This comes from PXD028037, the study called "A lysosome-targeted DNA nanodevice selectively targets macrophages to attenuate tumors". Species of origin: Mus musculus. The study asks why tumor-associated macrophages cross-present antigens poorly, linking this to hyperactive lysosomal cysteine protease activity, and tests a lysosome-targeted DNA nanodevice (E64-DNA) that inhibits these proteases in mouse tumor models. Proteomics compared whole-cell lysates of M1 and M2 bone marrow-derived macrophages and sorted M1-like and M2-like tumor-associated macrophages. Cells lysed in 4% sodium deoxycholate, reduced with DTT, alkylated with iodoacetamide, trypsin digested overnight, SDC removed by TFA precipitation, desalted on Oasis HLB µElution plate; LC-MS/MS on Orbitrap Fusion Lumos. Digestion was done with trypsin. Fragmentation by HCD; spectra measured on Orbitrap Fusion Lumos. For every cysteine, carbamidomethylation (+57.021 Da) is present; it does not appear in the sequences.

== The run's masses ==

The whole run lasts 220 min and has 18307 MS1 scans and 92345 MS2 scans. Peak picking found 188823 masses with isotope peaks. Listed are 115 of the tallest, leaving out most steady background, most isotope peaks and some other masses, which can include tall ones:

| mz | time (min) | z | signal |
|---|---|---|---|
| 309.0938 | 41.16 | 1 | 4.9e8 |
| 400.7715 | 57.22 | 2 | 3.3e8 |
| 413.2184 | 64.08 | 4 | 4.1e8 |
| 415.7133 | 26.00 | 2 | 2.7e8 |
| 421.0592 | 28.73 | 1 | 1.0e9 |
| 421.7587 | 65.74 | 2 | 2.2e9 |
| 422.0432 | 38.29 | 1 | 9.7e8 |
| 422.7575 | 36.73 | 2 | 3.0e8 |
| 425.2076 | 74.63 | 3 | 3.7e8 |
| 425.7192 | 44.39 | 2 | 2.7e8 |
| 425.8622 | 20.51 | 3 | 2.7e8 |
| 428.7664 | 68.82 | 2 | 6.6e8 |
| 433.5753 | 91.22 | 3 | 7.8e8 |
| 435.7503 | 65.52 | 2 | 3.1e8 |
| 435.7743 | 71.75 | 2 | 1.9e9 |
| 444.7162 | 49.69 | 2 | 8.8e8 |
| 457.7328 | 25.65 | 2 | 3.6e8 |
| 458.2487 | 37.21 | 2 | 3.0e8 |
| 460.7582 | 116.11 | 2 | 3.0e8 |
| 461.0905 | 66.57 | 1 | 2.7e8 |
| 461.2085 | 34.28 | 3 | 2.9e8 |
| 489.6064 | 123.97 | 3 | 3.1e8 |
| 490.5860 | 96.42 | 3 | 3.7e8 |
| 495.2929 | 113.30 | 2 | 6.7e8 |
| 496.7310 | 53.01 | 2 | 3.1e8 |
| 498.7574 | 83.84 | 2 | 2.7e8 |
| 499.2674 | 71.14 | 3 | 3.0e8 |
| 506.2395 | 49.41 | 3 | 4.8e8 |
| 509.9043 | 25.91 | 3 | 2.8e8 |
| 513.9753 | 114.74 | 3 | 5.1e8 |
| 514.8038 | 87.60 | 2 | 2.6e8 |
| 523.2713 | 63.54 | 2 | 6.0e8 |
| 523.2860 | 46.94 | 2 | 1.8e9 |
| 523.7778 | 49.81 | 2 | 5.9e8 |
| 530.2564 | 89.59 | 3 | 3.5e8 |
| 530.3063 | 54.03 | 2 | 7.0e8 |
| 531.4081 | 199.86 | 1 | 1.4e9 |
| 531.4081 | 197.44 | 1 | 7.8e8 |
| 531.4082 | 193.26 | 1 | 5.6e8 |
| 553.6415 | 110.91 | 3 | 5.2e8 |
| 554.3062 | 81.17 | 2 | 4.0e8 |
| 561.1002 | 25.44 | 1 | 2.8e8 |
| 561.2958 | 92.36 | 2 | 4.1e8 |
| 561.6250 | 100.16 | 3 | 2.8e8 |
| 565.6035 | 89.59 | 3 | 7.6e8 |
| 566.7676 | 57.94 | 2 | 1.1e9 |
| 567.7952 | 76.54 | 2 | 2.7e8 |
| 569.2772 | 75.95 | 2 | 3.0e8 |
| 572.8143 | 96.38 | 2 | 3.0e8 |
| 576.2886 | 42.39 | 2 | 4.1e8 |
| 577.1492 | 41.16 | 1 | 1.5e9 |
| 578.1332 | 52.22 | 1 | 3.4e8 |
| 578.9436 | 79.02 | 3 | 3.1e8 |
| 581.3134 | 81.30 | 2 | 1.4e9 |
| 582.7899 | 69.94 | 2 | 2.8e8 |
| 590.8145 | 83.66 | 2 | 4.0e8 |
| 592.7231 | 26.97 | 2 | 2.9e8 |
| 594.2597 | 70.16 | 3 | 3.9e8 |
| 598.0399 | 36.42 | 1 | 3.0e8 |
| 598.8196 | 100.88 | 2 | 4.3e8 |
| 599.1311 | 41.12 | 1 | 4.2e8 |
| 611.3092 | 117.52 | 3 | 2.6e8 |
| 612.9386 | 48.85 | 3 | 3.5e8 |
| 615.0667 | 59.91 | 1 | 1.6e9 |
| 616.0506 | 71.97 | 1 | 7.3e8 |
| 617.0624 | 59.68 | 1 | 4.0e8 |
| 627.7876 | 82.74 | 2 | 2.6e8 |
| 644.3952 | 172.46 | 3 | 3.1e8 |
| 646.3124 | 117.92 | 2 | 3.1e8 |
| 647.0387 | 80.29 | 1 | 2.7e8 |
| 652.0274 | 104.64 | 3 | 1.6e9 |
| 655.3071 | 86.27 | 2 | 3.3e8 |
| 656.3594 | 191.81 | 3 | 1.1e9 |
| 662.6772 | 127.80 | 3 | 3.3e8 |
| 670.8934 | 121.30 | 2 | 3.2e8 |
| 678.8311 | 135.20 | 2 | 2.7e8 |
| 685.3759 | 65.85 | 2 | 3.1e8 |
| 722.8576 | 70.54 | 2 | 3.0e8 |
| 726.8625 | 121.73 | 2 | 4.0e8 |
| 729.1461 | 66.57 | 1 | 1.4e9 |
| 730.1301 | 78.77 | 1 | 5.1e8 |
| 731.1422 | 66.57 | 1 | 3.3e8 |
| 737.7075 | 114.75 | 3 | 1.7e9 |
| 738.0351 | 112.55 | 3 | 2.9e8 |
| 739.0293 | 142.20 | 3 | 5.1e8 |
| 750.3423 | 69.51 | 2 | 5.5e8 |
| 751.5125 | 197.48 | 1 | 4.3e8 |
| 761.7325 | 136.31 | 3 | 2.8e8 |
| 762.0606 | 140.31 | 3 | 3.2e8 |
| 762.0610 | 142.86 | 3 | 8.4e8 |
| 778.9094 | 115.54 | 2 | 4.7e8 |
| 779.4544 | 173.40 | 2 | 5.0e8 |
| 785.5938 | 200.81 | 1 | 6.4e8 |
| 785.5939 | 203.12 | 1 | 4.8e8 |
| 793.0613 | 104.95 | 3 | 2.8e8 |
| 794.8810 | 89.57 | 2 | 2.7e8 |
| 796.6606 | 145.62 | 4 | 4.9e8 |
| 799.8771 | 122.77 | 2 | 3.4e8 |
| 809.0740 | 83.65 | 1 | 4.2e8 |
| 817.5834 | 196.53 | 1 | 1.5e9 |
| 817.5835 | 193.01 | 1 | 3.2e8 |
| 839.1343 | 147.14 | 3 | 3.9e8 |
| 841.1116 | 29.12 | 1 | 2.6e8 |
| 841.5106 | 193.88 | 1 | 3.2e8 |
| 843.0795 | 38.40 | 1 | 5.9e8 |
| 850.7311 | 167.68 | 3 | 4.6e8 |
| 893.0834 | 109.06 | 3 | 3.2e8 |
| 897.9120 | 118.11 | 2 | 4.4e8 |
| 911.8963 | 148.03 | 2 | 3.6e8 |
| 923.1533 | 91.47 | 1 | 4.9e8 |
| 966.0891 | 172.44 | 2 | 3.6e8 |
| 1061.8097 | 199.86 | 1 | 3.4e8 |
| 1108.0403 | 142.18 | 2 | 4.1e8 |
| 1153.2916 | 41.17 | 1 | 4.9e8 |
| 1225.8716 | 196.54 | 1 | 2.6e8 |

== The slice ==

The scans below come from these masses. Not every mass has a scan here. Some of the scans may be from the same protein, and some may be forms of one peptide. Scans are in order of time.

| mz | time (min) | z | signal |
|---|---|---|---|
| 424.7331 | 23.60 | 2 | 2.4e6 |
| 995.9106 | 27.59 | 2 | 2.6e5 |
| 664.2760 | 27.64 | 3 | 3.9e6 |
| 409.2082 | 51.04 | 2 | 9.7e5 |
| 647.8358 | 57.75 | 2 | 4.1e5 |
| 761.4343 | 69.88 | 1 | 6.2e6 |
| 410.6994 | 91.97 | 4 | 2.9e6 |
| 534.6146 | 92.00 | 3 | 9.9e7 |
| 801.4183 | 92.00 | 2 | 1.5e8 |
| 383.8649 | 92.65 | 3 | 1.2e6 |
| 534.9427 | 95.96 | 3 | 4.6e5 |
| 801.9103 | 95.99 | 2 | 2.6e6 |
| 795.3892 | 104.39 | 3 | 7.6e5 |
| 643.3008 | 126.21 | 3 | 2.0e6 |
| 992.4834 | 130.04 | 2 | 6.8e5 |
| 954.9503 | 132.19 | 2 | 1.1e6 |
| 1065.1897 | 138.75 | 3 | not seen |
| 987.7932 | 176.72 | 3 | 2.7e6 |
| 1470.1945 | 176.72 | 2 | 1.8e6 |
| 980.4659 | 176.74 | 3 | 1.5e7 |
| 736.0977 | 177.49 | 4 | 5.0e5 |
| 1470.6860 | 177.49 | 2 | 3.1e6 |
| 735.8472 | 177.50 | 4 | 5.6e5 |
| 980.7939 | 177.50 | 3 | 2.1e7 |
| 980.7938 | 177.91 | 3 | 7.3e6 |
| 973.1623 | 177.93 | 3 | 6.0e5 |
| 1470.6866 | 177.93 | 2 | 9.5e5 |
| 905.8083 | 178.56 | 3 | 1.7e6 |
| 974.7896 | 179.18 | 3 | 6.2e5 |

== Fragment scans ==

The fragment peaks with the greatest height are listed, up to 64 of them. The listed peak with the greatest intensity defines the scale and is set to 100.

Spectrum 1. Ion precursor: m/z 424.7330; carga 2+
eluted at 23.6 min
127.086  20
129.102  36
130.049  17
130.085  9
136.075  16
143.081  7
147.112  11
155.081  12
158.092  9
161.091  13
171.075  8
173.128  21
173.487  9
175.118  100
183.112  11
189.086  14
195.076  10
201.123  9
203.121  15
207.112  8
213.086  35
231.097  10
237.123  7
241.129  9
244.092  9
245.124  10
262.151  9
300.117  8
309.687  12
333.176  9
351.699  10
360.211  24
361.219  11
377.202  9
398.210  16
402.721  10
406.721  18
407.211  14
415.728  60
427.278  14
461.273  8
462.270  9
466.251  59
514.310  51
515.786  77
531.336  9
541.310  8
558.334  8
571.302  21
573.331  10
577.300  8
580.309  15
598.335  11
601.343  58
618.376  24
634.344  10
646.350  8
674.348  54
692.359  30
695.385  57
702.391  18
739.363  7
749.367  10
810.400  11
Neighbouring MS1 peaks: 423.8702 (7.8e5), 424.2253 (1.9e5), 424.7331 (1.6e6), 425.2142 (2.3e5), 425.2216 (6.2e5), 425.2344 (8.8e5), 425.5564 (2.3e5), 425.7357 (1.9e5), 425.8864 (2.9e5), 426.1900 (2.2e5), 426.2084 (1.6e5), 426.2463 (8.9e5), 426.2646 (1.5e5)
ID: [Acetyl]-STSSLRR 95%
Assignments: 130.049 b1; 158.092 y1-NH3; 161.091 int(TS-CO); 171.075 int(TS-H2O); 173.128 int(SL-CO); 175.118 y1; 183.112 int(SL-H2O); 189.086 int(TS); 201.123 int(SL); 213.086 b2-H2O; 231.097 b2; 300.117 b3-H2O; 309.687 y5++; 351.699 y6-NH3++; 360.211 y6++; 415.728 precursor-H2O++; 427.278 y3-NH3; 514.310 y4-NH3; 531.336 y4; 601.343 y5-NH3; 618.376 y5; 646.350 a6; 674.348 b6; 702.391 y6-NH3
Likely also present: GSDSIAYDKGEK (3+, m/z 423.87): 147.112 y1; 333.176 y3; 461.273 y4; 739.363 y6; 810.400 y7

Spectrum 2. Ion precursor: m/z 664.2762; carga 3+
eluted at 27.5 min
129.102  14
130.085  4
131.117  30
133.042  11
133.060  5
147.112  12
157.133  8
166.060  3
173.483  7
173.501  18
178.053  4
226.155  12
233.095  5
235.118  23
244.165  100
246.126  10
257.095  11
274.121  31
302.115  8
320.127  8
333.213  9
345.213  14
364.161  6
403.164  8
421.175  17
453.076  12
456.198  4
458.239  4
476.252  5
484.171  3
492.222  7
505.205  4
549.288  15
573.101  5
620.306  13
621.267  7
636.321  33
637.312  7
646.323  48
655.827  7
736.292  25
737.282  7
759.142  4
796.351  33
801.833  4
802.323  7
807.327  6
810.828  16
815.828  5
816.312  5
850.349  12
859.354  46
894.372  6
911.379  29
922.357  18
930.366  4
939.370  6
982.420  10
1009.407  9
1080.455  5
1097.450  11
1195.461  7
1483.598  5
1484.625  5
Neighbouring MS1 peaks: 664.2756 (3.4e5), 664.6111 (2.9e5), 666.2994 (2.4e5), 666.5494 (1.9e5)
ID: LCPHEQEDADCSSESVK 99%
Assignments: 129.102 y1-H2O; 130.085 y1-NH3; 133.042 immonium C(cam); 147.112 y1; 246.126 a2; 274.121 b2; 333.213 y3; 364.161 int(PHE); 456.198 y8++; 492.222 int(PHEQ); 505.205 b8++; 549.288 y5; 621.267 int(PHEQE); 636.321 y6; 736.292 int(PHEQED); 796.351 y7; 801.833 y14-H2O++; 802.323 y14-NH3++; 810.828 y14++; 850.349 y15-H2O++; 859.354 y15++; 894.372 b7; 911.379 y8; 930.366 y16-H2O++; 939.370 y16++; 982.420 y9; 1009.407 b8; 1080.455 b9; 1097.450 y10; 1195.461 b10; 1483.598 y13

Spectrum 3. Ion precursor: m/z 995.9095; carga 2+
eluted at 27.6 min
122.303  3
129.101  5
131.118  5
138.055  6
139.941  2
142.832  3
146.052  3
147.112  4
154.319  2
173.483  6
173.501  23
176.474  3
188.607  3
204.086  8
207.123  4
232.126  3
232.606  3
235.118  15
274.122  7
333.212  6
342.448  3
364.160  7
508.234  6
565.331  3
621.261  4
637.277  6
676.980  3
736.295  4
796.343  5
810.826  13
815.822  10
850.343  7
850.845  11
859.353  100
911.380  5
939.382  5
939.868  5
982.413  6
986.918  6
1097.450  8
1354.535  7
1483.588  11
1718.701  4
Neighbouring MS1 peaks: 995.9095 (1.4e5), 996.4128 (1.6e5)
The same neutral mass as scan 2, in a different charge state and at about the same time. Shared peaks include that scan's y3, y7, y8, y9, y10, y13, y14++ and y15++.
ID: LCPHEQEDADCSSESVK 99%
Assignments: 129.101 y1-H2O; 147.112 y1; 207.123 int(PH-CO); 235.118 int(PH); 274.122 b2; 333.212 y3; 364.160 int(PHE); 508.234 b4; 621.261 int(PHEQE); 637.277 b5; 736.295 int(PHEQED); 796.343 y7; 810.826 y14++; 850.343 y15-H2O++; 850.845 y15-NH3++; 859.353 y15++; 911.380 y8; 982.413 y9; 986.918 precursor-H2O++; 1097.450 y10; 1354.535 y12; 1483.588 y13

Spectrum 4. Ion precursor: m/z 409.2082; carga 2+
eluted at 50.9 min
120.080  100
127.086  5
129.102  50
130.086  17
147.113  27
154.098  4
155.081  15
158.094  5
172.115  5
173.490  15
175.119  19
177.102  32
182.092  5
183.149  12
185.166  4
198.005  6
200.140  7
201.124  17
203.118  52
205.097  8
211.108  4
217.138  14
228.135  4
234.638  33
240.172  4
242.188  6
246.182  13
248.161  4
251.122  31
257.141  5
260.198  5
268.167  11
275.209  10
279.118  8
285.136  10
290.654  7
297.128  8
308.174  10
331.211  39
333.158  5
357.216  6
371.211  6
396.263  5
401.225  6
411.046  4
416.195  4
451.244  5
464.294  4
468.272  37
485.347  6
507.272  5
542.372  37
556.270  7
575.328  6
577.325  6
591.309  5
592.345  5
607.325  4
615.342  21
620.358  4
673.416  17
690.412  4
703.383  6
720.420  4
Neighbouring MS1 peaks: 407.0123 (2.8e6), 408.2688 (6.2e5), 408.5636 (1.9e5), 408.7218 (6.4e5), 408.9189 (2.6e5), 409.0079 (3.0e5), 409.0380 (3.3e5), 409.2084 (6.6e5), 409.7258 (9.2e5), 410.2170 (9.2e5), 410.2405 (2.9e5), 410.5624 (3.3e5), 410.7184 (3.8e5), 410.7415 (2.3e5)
ID: no confident match

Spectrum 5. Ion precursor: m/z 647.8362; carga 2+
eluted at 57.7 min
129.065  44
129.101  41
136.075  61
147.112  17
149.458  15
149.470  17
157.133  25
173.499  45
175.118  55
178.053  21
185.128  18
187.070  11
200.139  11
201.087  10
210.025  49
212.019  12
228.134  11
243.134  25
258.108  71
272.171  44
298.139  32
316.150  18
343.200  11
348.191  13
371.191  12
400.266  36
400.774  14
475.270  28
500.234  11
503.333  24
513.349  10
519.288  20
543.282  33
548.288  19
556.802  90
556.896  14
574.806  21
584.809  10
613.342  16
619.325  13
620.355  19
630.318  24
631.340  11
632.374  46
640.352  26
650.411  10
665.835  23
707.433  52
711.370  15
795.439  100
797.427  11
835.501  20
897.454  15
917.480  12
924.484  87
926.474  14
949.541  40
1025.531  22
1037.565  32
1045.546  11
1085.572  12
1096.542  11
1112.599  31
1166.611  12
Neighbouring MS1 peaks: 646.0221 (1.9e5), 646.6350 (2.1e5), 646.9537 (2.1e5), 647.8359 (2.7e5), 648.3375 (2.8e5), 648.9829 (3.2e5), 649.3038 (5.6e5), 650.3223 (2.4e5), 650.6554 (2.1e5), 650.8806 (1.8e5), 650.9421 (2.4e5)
ID: GAELEYESLKR 99%
Assignments: 129.065 b2; 136.075 immonium Y; 175.118 y1; 258.108 b3; 343.200 a4; 371.191 b4; 500.234 b5; 503.333 y4; 519.288 y8++; 574.806 y9-H2O++; 619.325 y10++; 632.374 y5; 795.439 y6; 924.484 y7; 1037.565 y8; 1166.611 y9

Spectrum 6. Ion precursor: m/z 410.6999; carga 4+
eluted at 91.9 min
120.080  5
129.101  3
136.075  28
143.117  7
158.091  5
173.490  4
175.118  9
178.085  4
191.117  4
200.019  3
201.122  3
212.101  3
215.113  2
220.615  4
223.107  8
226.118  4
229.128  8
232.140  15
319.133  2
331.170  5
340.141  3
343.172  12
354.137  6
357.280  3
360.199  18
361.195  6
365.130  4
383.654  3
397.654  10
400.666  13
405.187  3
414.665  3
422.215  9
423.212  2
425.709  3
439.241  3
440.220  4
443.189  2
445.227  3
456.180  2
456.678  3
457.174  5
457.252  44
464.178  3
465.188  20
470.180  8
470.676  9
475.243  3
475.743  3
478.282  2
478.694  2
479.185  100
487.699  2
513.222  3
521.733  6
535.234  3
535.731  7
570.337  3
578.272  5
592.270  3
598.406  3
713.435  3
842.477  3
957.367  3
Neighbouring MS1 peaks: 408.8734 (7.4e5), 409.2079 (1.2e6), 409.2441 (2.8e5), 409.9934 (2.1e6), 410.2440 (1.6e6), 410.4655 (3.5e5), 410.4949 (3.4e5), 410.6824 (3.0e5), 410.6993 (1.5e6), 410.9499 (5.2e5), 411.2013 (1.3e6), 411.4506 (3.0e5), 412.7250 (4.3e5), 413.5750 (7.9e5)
ID: YSPNTQVEILPQGR and a calcium ion in place of two protons (+37.947 Da), position not fixed by the fragments 90%
Assignments: 136.075 immonium Y; 158.091 y1-NH3; 175.118 y1; 215.113 y2-NH3; 220.615 y4-NH3++; 223.107 a2; 229.128 y4++; 232.140 y2; 343.172 y3-NH3; 360.199 y3; 425.709 y7++; 439.241 y4-H2O; 440.220 y4-NH3; 457.252 y4; 475.243 y8++; 475.743 y8++ 13C; 570.337 y5; 957.367 b8

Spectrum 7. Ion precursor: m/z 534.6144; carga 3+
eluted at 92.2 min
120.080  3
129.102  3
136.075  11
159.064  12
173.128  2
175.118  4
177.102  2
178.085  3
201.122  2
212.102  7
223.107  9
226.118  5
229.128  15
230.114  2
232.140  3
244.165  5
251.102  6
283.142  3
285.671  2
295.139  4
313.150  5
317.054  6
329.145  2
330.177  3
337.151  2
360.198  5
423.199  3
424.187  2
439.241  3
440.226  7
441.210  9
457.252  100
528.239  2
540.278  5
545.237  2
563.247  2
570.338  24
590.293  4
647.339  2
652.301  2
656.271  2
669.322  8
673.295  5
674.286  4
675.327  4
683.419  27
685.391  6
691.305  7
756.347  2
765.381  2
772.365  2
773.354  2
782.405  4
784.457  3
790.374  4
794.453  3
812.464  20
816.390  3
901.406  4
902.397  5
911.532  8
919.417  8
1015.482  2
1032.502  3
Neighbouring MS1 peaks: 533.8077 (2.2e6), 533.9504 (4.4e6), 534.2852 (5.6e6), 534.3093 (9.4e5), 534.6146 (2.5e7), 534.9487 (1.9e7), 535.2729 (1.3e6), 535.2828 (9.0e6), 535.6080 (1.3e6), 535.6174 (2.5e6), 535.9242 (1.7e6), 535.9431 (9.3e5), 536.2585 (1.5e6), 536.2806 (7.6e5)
Compared with scan 6, the neutral mass is about 37.95 Da lighter. Recurring here: scan 6's y1, y2, y3, y4, y4++ and y5. Shifted by that mass: that scan's b8 to 919.417.
ID: YSPNTQVEILPQGR 99%
Assignments: 136.075 immonium Y; 175.118 y1; 212.102 int(PN); 223.107 a2; 226.118 int(PQ); 229.128 y4++; 230.114 int(TQ); 232.140 y2; 251.102 b2; 283.142 int(PQG); 285.671 y5++; 295.139 int(PNT-H2O); 313.150 int(PNT); 360.198 y3; 439.241 y4-H2O; 440.226 y4-NH3; 441.210 int(PNTQ); 457.252 y4; 540.278 int(PNTQV); 545.237 b5-H2O; 563.247 b5; 570.338 y5; 669.322 int(PNTQVE); 673.295 b6-H2O; 674.286 b6-NH3; 683.419 y6; 691.305 b6; 772.365 b7-H2O; 773.354 b7-NH3; 790.374 b7; 794.453 y7-H2O; 812.464 y7; 901.406 b8-H2O; 902.397 b8-NH3; 911.532 y8; 919.417 b8; 1015.482 b9-NH3; 1032.502 b9

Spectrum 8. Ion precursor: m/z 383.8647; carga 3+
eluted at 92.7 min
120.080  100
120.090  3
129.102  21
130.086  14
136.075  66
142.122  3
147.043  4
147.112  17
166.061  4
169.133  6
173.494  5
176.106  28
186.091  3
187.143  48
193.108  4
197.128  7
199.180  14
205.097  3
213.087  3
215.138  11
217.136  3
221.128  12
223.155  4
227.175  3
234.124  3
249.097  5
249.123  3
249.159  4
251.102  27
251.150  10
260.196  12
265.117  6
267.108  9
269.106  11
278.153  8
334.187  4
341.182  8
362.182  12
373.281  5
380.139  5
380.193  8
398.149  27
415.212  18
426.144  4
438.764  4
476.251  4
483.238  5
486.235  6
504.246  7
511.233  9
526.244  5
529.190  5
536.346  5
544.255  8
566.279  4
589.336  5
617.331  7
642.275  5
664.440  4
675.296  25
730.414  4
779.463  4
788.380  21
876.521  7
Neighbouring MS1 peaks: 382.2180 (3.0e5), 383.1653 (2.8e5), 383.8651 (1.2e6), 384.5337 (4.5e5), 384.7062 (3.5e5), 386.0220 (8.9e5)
ID: FTIIMEHMK 99%
Assignments: 120.080 immonium F; 129.102 y1-H2O; 130.086 y1-NH3; 147.112 y1; 221.128 a2; 249.123 b2; 278.153 y2; 380.139 int(MEH-H2O); 398.149 int(MEH); 415.212 y3; 511.233 int(IMEH); 526.244 y4-H2O; 529.190 int(MEHM); 544.255 y4; 675.296 y5; 788.380 y6

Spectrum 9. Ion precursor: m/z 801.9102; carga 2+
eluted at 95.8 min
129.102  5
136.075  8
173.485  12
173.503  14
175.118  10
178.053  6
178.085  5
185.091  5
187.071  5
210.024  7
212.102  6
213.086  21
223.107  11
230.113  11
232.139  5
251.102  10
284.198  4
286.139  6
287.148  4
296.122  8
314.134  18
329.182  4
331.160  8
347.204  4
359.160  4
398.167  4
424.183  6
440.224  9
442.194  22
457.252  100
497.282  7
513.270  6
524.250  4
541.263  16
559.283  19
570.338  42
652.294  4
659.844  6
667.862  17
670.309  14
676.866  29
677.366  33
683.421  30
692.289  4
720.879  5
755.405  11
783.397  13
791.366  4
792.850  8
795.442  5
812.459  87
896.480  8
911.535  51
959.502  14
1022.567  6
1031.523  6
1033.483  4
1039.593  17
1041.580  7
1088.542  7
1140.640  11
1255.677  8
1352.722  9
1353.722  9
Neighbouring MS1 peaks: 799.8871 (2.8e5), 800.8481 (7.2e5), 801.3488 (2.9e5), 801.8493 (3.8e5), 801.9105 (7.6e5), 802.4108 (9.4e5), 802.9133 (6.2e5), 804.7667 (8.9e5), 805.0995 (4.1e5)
Against scan 7, the neutral mass is about 0.98 Da heavier. Recurring here: that scan's b2, y1, y2, y4, y5, y6, y7 and y8. Shifted by that mass: scan 7's b6 to 692.289, b7 to 791.366, b9 to 1033.483.
ID: YSPN[Deamidated]TQVEILPQGR 99%
Assignments: 136.075 immonium Y; 175.118 y1; 185.091 int(SP); 212.102 int(TQ-H2O); 213.086 int(PN[Deamidated]); 223.107 a2; 230.113 int(TQ); 232.139 y2; 251.102 b2; 296.122 int(PN[Deamidated]T-H2O); 314.134 int(PN[Deamidated]T); 329.182 int(TQV); 440.224 y4-NH3; 442.194 int(PN[Deamidated]TQ); 457.252 y4; 541.263 int(PN[Deamidated]TQV); 570.338 y5; 667.862 y12-H2O++; 670.309 int(PN[Deamidated]TQVE); 676.866 y12++; 677.366 y12++ 13C; 683.421 y6; 692.289 b6; 791.366 b7; 795.442 y7-NH3; 812.459 y7; 911.535 y8; 1022.567 y9-NH3; 1033.483 b9; 1039.593 y9; 1140.640 y10; 1255.677 y11; 1352.722 y12; 1353.722 y12 13C

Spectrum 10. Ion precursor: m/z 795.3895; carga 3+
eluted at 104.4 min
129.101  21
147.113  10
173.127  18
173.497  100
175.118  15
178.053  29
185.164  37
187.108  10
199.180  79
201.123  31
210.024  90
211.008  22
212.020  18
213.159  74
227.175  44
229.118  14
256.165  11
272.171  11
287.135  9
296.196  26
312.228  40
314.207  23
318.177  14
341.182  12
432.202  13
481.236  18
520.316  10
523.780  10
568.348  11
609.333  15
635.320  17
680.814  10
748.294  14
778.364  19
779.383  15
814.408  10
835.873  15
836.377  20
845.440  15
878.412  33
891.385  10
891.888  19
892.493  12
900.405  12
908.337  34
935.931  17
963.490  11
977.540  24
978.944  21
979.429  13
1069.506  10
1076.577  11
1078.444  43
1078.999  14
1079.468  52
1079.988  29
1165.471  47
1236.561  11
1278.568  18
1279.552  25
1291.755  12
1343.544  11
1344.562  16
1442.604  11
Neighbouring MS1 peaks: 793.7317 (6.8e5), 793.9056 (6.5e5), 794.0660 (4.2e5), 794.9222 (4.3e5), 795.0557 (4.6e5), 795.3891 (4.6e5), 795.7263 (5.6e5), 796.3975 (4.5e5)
ID: unidentified

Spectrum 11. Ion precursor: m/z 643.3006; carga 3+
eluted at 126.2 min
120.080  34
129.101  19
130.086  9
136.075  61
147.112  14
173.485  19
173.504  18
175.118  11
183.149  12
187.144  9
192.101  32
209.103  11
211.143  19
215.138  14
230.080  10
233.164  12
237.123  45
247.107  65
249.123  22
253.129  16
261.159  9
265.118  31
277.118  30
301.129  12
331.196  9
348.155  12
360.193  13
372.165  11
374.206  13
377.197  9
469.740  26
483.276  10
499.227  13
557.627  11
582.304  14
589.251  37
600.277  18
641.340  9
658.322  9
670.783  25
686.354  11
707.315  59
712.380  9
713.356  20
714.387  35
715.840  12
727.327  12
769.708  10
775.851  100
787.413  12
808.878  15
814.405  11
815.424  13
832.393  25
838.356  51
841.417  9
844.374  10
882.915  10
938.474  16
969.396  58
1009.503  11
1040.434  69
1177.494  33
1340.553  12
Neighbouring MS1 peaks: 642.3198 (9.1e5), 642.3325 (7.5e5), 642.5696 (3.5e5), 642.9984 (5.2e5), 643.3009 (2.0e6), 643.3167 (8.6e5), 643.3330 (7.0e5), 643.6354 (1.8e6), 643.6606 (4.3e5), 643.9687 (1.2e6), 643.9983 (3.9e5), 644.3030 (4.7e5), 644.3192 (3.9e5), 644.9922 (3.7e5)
ID: YTLPLYHAMMGGSEMAR 99%
Assignments: 136.075 immonium Y; 175.118 y1; 183.149 int(LP-CO); 187.144 int(TL-CO); 209.103 int(HA); 211.143 int(LP); 215.138 int(TL); 237.123 a2; 247.107 b2-H2O; 265.118 b2; 301.129 int(YH); 360.193 b3-H2O; 372.165 int(YHA); 374.206 int(PLY); 377.197 y3; 582.304 int(PLYHA); 589.251 y11++; 670.783 y12++; 707.315 y7; 727.327 y13++; 775.851 y14++; 832.393 y15++; 838.356 y8; 882.915 y16++; 969.396 y9; 1040.434 y10; 1177.494 y11; 1340.553 y12

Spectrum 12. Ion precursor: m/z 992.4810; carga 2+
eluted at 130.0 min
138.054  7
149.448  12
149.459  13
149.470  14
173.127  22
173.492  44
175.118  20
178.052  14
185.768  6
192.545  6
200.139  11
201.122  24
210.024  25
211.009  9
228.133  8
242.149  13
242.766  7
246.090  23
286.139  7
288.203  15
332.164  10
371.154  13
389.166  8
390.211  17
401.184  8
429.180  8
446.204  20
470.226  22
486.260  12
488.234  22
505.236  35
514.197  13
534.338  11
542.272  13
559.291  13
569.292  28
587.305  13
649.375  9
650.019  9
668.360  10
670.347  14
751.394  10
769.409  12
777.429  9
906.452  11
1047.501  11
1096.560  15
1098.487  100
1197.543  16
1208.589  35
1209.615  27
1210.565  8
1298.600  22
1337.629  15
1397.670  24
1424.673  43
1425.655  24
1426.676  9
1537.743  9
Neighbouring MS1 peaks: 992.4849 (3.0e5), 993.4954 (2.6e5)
ID: SLMNISESQSEQDFVLR as its M+1 isotope 99%
Assignments: 173.127 a2; 175.118 y1; 201.122 b2; 288.203 y2; 332.164 b3; 429.180 b4-NH3; 446.204 b4; 534.338 y4; 542.272 b5-NH3; 559.291 b5; 649.375 y5; 777.429 y6; 906.452 y7; 1208.589 y10; 1337.629 y11; 1424.673 y12; 1537.743 y13

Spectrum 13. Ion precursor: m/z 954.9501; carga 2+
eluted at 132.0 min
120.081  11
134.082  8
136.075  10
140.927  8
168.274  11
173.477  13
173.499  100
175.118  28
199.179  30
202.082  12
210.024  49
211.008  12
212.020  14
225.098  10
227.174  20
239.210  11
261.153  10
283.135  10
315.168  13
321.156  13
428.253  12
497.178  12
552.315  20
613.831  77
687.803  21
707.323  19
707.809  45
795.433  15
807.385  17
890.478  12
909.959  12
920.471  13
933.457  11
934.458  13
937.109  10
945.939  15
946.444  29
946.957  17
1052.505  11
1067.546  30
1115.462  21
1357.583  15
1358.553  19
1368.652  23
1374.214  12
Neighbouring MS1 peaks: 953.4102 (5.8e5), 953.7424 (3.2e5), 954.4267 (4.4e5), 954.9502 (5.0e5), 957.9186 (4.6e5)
ID: [Gln->pyro-Glu]-QPCGAADRFELELTYR 90%
Assignments: 120.081 immonium F; 136.075 immonium Y; 175.118 y1; 321.156 y2-NH3; 497.178 b5; 552.315 y4; 613.831 y9++; 945.939 precursor-H2O++; 946.444 precursor-NH3++; 1115.462 b10; 1357.583 b12

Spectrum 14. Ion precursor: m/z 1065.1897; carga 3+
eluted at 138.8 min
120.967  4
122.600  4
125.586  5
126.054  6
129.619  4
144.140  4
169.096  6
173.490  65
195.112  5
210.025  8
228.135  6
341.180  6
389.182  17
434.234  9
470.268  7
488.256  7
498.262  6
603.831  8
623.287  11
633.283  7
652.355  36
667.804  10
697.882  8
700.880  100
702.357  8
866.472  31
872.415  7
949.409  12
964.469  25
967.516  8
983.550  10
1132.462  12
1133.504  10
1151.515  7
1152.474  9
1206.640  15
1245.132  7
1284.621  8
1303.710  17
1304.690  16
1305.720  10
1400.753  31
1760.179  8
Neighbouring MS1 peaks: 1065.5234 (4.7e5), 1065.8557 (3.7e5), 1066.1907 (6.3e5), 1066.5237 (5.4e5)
ID: SPGAFDMSGVGGSLAESVGSPPPAATPTPTPPTR 60%
Assignments: 169.096 int(PA); 195.112 int(PP); 341.180 int(VGSP); 470.268 y4; 603.831 y12++; 652.355 y13++; 700.880 y14++; 866.472 y8; 949.409 b10; 967.516 y9; 1132.462 b13-H2O; 1206.640 y12; 1303.710 y13; 1400.753 y14

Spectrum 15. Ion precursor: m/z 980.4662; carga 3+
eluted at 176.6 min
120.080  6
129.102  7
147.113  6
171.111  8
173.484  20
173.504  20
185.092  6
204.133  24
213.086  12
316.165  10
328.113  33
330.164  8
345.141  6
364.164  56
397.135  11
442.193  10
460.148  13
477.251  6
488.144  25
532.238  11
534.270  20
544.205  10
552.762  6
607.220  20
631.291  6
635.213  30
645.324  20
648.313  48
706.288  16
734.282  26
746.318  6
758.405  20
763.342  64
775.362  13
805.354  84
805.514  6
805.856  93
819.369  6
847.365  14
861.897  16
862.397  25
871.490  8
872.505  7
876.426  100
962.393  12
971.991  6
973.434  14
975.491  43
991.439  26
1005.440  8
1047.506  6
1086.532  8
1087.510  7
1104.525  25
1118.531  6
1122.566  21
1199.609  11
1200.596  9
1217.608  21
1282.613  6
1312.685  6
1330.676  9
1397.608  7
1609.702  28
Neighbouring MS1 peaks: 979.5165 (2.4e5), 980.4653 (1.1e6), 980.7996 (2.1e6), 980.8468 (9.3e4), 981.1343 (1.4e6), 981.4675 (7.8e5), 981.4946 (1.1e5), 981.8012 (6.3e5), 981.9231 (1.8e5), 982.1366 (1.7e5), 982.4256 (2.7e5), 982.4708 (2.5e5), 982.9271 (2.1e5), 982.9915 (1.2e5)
ID: VADSSPFASELLIPDDCFVLDNGLCGK 99%
Assignments: 120.080 immonium F; 129.102 y1-H2O; 147.113 y1; 171.111 b2; 185.092 int(SP); 204.133 y2; 213.086 int(PD); 316.165 int(PFA); 328.113 int(PDD); 330.164 int(SEL); 364.164 y3; 442.193 b5-H2O; 477.251 y4; 488.144 int(PDDC); 532.238 int(PFASE); 534.270 y5; 631.291 y6-NH3; 635.213 int(PDDCF); 645.324 int(PFASEL); 648.313 y6; 734.282 int(PDDCFV); 746.318 y7-NH3; 763.342 y7; 775.362 b8; 805.354 y14++; 805.856 y14++ 13C; 861.897 y15++; 862.397 b9; 876.426 y8; 973.434 b10-H2O; 975.491 y9; 991.439 b10; 1104.525 b11; 1118.531 y20++; 1122.566 y10; 1199.609 b12-H2O; 1217.608 b12; 1312.685 b13-H2O; 1330.676 b13; 1397.608 y12; 1609.702 y14

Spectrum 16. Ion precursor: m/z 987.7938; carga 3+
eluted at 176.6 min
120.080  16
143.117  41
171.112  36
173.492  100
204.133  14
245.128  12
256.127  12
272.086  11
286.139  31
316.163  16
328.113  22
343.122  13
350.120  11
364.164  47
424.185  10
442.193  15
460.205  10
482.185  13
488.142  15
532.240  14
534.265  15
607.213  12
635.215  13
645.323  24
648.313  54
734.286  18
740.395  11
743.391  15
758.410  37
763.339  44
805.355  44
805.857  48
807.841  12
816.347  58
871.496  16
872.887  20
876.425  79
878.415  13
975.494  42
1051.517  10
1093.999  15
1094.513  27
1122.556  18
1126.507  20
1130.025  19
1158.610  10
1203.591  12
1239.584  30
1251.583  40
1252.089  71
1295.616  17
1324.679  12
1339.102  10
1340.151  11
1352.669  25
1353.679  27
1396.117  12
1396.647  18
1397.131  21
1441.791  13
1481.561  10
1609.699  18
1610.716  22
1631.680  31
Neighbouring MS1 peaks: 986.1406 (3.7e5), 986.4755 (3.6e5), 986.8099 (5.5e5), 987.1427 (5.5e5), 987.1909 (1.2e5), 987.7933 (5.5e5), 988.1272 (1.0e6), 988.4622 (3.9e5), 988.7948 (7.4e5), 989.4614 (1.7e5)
Against scan 15, the neutral mass is about 21.98 Da heavier. The peaks in common include scan 15's y5, y6, y7, y8, y9, y10, y14 and y14++. Shifted by that mass: scan 15's b11 to 1126.507, b12 to 1239.584, b13 to 1352.669.
ID: VADSSPFASELLIPDDCFVLDNGLCGK + a sodium ion in place of a proton (+21.982 Da) (site open) 90%
Assignments: 120.080 immonium F; 143.117 a2; 171.112 b2; 204.133 y2; 245.128 int(PF); 286.139 b3; 316.163 int(PFA); 328.113 int(PDD); 364.164 y3; 442.193 b5-H2O; 460.205 b5; 488.142 int(PDDC); 534.265 y5; 635.215 int(PDDCF); 648.313 y6; 763.339 y7; 805.355 y14++; 805.857 y14++ 13C; 876.425 y8; 975.494 y9; 1093.999 y19++; 1122.556 y10; 1126.507 b11; 1239.584 b12; 1251.583 y22++; 1252.089 y22++ 13C; 1324.679 a13; 1352.669 b13; 1353.679 b13 13C; 1396.117 y25++; 1609.699 y14; 1610.716 y14 13C

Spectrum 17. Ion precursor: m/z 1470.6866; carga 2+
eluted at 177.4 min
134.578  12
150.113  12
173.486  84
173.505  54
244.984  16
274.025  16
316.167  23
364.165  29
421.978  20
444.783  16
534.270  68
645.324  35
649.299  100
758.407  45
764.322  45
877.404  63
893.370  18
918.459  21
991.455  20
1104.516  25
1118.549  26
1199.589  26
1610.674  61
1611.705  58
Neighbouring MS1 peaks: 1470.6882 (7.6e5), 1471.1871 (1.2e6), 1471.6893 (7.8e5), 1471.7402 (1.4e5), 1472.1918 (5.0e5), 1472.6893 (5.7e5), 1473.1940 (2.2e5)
Compared with scan 15, the neutral mass is about 0.98 Da heavier. Recurring here: that scan's b10, b11, y3 and y5. Moved by the same mass: scan 15's y6 to 649.299, y7 to 764.322, y8 to 877.404, y14 to 1610.674.
ID: VADSSPFASELLIPDDCFVLDN[Deamidated]GLCGK 90%
Assignments: 316.167 int(PFA); 364.165 y3; 534.270 y5; 645.324 int(PFASEL); 649.299 y6; 764.322 y7; 877.404 y8; 991.455 b10; 1104.516 b11; 1199.589 b12-H2O; 1610.674 y14

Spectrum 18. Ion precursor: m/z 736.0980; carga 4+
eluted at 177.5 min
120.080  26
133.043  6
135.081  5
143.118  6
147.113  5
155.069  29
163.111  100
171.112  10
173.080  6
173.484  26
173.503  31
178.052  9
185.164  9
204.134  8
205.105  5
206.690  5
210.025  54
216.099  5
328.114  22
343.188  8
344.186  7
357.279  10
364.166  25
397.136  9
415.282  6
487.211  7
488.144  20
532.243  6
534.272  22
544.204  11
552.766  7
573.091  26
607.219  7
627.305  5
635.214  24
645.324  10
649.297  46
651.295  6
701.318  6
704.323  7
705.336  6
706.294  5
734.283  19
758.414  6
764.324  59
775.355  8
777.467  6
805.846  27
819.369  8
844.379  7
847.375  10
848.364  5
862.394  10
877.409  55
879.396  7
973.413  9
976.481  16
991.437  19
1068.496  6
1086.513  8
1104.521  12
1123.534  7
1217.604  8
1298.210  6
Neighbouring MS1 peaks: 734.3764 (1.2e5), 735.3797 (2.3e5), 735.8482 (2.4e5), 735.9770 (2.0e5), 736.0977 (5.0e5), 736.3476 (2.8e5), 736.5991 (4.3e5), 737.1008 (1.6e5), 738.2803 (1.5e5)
ID: VADSSPFASELLIPDDCFVLDN[Deamidated]GLCGK as its M+1 isotope 90%
Assignments: 120.080 immonium F; 133.043 immonium C(cam); 143.118 a2; 147.113 y1; 171.112 b2; 204.134 y2; 328.114 int(PDD); 364.166 y3; 488.144 int(PDDC); 532.243 int(PFASE); 534.272 y5; 635.214 int(PDDCF); 645.324 int(PFASEL); 649.297 y6; 704.323 b7; 734.283 int(PDDCFV); 764.324 y7; 775.355 b8; 805.846 y14++; 844.379 b9-H2O; 862.394 b9; 877.409 y8; 976.481 y9; 991.437 b10; 1086.513 b11-H2O; 1104.521 b11; 1123.534 y10; 1217.604 b12

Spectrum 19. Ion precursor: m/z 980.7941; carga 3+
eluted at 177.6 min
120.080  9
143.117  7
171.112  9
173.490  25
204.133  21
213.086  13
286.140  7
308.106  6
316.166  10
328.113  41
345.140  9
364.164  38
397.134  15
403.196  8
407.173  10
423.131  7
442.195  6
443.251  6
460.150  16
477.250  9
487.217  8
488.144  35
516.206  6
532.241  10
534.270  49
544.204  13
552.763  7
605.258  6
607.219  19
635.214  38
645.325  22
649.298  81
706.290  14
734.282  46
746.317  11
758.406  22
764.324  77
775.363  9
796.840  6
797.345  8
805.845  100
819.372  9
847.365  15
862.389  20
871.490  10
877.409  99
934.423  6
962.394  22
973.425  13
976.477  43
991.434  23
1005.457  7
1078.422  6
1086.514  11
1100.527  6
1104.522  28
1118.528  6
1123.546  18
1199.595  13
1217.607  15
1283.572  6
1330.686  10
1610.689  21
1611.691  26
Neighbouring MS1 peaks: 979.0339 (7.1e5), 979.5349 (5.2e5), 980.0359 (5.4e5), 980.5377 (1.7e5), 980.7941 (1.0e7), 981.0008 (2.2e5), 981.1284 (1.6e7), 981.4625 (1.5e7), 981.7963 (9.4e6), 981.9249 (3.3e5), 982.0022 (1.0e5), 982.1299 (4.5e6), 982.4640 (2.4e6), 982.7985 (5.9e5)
Same neutral mass as scan 17, at another charge and at about the same time. Recurring here: scan 17's b10, b11, y3, y5, y6, y7, y8 and y14.
ID: VADSSPFASELLIPDDCFVLDN[Deamidated]GLCGK 99%
Assignments: 120.080 immonium F; 143.117 a2; 171.112 b2; 204.133 y2; 213.086 int(PD); 286.140 b3; 308.106 int(CF); 316.166 int(PFA); 328.113 int(PDD); 364.164 y3; 403.196 int(SPFA); 407.173 int(CFV); 423.131 int(DCF); 442.195 b5-H2O; 443.251 int(SELL); 477.250 y4; 488.144 int(PDDC); 532.241 int(PFASE); 534.270 y5; 635.214 int(PDDCF); 645.325 int(PFASEL); 649.298 y6; 734.282 int(PDDCFV); 746.317 y7-H2O; 764.324 y7; 775.363 b8; 796.840 y14-H2O++; 797.345 y14-H2O++ 13C; 805.845 y14++; 862.389 b9; 877.409 y8; 973.425 b10-H2O; 976.477 y9; 991.434 b10; 1086.514 b11-H2O; 1104.522 b11; 1123.546 y10; 1199.595 b12-H2O; 1217.607 b12; 1283.572 y11; 1330.686 b13; 1610.689 y14; 1611.691 y14 13C

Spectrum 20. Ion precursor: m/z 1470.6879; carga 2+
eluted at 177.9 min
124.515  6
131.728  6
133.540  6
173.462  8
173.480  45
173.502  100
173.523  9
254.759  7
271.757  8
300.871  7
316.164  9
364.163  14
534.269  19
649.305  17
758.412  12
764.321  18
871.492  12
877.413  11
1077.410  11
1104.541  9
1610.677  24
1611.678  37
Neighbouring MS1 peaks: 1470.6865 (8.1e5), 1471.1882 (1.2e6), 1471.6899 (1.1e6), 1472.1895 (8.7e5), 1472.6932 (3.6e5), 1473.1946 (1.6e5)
Same neutral mass as scan 19, at another charge and at about the same time. Recurring here: scan 19's y3, y5, y7, y8 and y14.
ID: VADSSPFASELLIPDDCFVLDN[Deamidated]GLCGK 90%
Assignments: 316.164 int(PFA); 364.163 y3; 534.269 y5; 764.321 y7; 877.413 y8; 1610.677 y14; 1611.678 y14 13C

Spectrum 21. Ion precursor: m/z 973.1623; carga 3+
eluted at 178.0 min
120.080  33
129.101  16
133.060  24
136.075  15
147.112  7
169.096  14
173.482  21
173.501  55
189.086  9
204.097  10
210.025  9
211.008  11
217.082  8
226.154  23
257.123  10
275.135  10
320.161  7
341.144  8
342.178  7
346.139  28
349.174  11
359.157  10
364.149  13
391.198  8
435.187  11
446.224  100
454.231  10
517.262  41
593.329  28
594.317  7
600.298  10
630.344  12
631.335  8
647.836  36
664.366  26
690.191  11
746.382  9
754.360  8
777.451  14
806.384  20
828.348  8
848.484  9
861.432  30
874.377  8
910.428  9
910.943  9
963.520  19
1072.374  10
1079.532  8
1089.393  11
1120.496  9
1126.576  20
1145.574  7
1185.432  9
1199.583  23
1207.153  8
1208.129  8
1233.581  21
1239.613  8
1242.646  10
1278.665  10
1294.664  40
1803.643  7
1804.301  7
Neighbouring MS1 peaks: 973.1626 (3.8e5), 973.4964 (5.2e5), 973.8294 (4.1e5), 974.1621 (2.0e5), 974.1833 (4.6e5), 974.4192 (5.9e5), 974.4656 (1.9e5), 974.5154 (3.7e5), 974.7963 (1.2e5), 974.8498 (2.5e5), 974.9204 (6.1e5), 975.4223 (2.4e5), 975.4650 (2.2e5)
ID: DTFAATASQLHSNVVNYVQQILAPKDS 90%
Assignments: 120.080 immonium F; 136.075 immonium Y; 189.086 a2; 217.082 b2; 320.161 int(TFA); 346.139 b3-H2O; 349.174 y3; 364.149 b3; 391.198 int(YVQ); 435.187 b4; 446.224 y4; 517.262 y5; 630.344 y6; 631.335 y11++; 910.428 b17++

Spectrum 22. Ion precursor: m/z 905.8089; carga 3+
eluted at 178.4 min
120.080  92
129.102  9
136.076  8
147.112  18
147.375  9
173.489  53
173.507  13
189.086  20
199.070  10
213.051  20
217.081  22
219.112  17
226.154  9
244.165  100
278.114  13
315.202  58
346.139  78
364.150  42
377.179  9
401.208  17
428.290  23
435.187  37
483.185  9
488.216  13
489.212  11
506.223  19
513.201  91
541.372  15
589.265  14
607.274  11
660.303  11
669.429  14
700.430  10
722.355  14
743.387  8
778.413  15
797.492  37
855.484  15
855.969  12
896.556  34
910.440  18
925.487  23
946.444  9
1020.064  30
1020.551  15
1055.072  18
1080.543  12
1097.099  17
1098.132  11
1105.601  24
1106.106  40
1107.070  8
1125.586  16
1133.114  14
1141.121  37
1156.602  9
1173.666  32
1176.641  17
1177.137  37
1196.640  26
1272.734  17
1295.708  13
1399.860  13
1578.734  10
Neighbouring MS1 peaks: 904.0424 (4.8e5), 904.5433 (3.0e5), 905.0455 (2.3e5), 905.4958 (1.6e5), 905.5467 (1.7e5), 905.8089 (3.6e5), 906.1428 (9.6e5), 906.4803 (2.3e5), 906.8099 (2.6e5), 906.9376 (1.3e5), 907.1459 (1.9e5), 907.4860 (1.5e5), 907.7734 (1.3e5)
Compared with scan 21, the neutral mass is about 202.06 Da lighter. Shared peaks include that scan's b2, b3, b4 and b17++. Moved by the same mass: scan 21's y3 to 147.112 (y1 here), y4 to 244.165 (y2 here), y5 to 315.202 (y3 here), y6 to 428.290 (y4 here).
ID: DTFAATASQLHSNVVNYVQQILAPK 99%
Assignments: 120.080 immonium F; 129.102 y1-H2O; 136.076 immonium Y; 147.112 y1; 189.086 a2; 199.070 b2-H2O; 217.081 b2; 219.112 int(FA); 226.154 y2-H2O; 244.165 y2; 278.114 int(NY); 315.202 y3; 346.139 b3-H2O; 364.150 b3; 428.290 y4; 435.187 b4; 488.216 b5-H2O; 506.223 b5; 541.372 y5; 589.265 b6-H2O; 607.274 b6; 660.303 b7-H2O; 669.429 y6; 722.355 b14++; 797.492 y7; 855.484 y15++; 896.556 y8; 910.440 b17++; 1055.072 y19++; 1097.099 y20-NH3++; 1105.601 y20++; 1106.106 y20++ 13C; 1141.121 y21++; 1173.666 y10; 1176.641 y22++; 1177.137 y22++ 13C; 1272.734 y11

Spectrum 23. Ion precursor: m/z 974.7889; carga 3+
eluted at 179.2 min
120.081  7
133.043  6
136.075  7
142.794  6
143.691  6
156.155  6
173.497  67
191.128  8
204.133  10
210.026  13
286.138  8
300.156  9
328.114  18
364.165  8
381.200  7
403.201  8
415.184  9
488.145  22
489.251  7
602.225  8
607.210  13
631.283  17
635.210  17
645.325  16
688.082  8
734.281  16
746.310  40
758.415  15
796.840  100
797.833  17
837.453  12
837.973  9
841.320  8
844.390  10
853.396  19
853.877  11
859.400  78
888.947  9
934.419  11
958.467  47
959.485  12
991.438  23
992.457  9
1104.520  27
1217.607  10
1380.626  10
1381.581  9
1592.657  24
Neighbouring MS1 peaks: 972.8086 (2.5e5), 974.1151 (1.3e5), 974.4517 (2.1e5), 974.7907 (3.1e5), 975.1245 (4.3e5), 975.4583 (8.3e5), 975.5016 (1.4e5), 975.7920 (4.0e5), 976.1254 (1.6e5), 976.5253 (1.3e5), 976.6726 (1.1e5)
ID: VADSSPFASELLIPDDCFVLDN[Ammonia-loss]GLCGK 40%
Assignments: 120.081 immonium F; 133.043 immonium C(cam); 204.133 y2; 286.138 b3; 328.114 int(PDD); 364.165 y3; 488.145 int(PDDC); 631.283 y6; 635.210 int(PDDCF); 645.325 int(PFASEL); 734.281 int(PDDCFV); 746.310 y7; 796.840 y14++; 844.390 b9-H2O; 853.396 y15++; 859.400 y8; 958.467 y9; 991.438 b10; 1104.520 b11; 1217.607 b12; 1592.657 y14

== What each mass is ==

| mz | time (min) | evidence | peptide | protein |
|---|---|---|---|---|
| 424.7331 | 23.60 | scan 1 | [Acetyl]-STSSLRR | Epn1 |
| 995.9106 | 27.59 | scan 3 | LCPHEQEDADCSSESVK | Msr1 |
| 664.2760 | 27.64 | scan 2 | LCPHEQEDADCSSESVK | Msr1 |
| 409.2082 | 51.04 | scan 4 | unlabelled | - |
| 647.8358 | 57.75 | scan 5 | GAELEYESLKR | Myo5a |
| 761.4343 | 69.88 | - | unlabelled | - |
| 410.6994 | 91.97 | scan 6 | YSPNTQVEILPQGR with a calcium ion in place of two protons (+37.947 Da); the site is not settled | Capg |
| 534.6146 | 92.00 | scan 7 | YSPNTQVEILPQGR | Capg |
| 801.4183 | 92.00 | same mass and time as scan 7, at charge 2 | YSPNTQVEILPQGR | Capg |
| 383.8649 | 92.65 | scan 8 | FTIIMEHMK | Msr1 |
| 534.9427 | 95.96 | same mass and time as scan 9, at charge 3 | YSPN[Deamidated]TQVEILPQGR | Capg |
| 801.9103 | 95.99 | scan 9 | YSPN[Deamidated]TQVEILPQGR | Capg |
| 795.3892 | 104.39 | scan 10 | unlabelled | - |
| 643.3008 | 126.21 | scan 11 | YTLPLYHAMMGGSEMAR | Rnpep |
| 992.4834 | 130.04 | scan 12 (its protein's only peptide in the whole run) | SLMNISESQSEQDFVLR as its M+1 isotope | Pik3cg (rests on one peptide) |
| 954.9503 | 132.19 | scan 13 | [Gln->pyro-Glu]-QPCGAADRFELELTYR | Rnpep |
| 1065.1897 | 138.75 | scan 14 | SPGAFDMSGVGGSLAESVGSPPPAATPTPTPPTR (uncertain) | Epn1, if the peptide is right |
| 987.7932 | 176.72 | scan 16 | VADSSPFASELLIPDDCFVLDNGLCGK with a sodium ion in place of a proton (+21.982 Da); the site is not settled | Capg |
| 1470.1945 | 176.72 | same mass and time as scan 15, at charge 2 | VADSSPFASELLIPDDCFVLDNGLCGK | Capg |
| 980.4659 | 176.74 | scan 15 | VADSSPFASELLIPDDCFVLDNGLCGK | Capg |
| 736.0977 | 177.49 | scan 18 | VADSSPFASELLIPDDCFVLDN[Deamidated]GLCGK as its M+1 isotope | Capg |
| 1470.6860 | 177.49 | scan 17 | VADSSPFASELLIPDDCFVLDN[Deamidated]GLCGK | Capg |
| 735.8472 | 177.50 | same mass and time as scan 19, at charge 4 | VADSSPFASELLIPDDCFVLDN[Deamidated]GLCGK | Capg |
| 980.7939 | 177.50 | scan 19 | VADSSPFASELLIPDDCFVLDN[Deamidated]GLCGK | Capg |
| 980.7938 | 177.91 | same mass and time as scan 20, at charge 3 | VADSSPFASELLIPDDCFVLDN[Deamidated]GLCGK | Capg |
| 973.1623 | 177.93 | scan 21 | DTFAATASQLHSNVVNYVQQILAPKDS | Rnpep |
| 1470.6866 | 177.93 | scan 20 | VADSSPFASELLIPDDCFVLDN[Deamidated]GLCGK | Capg |
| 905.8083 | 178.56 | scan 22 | DTFAATASQLHSNVVNYVQQILAPK | Rnpep |
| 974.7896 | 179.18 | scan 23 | VADSSPFASELLIPDDCFVLDN[Ammonia-loss]GLCGK (only a guess) | Capg, if the peptide is right |

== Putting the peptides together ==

- Scans 2, 3 and 8: 2 peptides of Macrophage scavenger receptor types I and II (Msr1, P30204). These scans cover residues 11-27 and 115-123 of its 458 residues.
- Scans 6, 7, 9, 15, 16, 17, 18, 19 and 20: 2 peptides of Macrophage-capping protein (Capg, Q99LB4). These scans cover residues 267-293 and 323-336 of its 349 residues. Scan 23 may belong here too.
- Scans 11, 13, 21 and 22: 4 peptides of Aminopeptidase B (Rnpep, Q8VCT3). These scans cover residues 128-143, 603-619 and 624-650 of its 650 residues.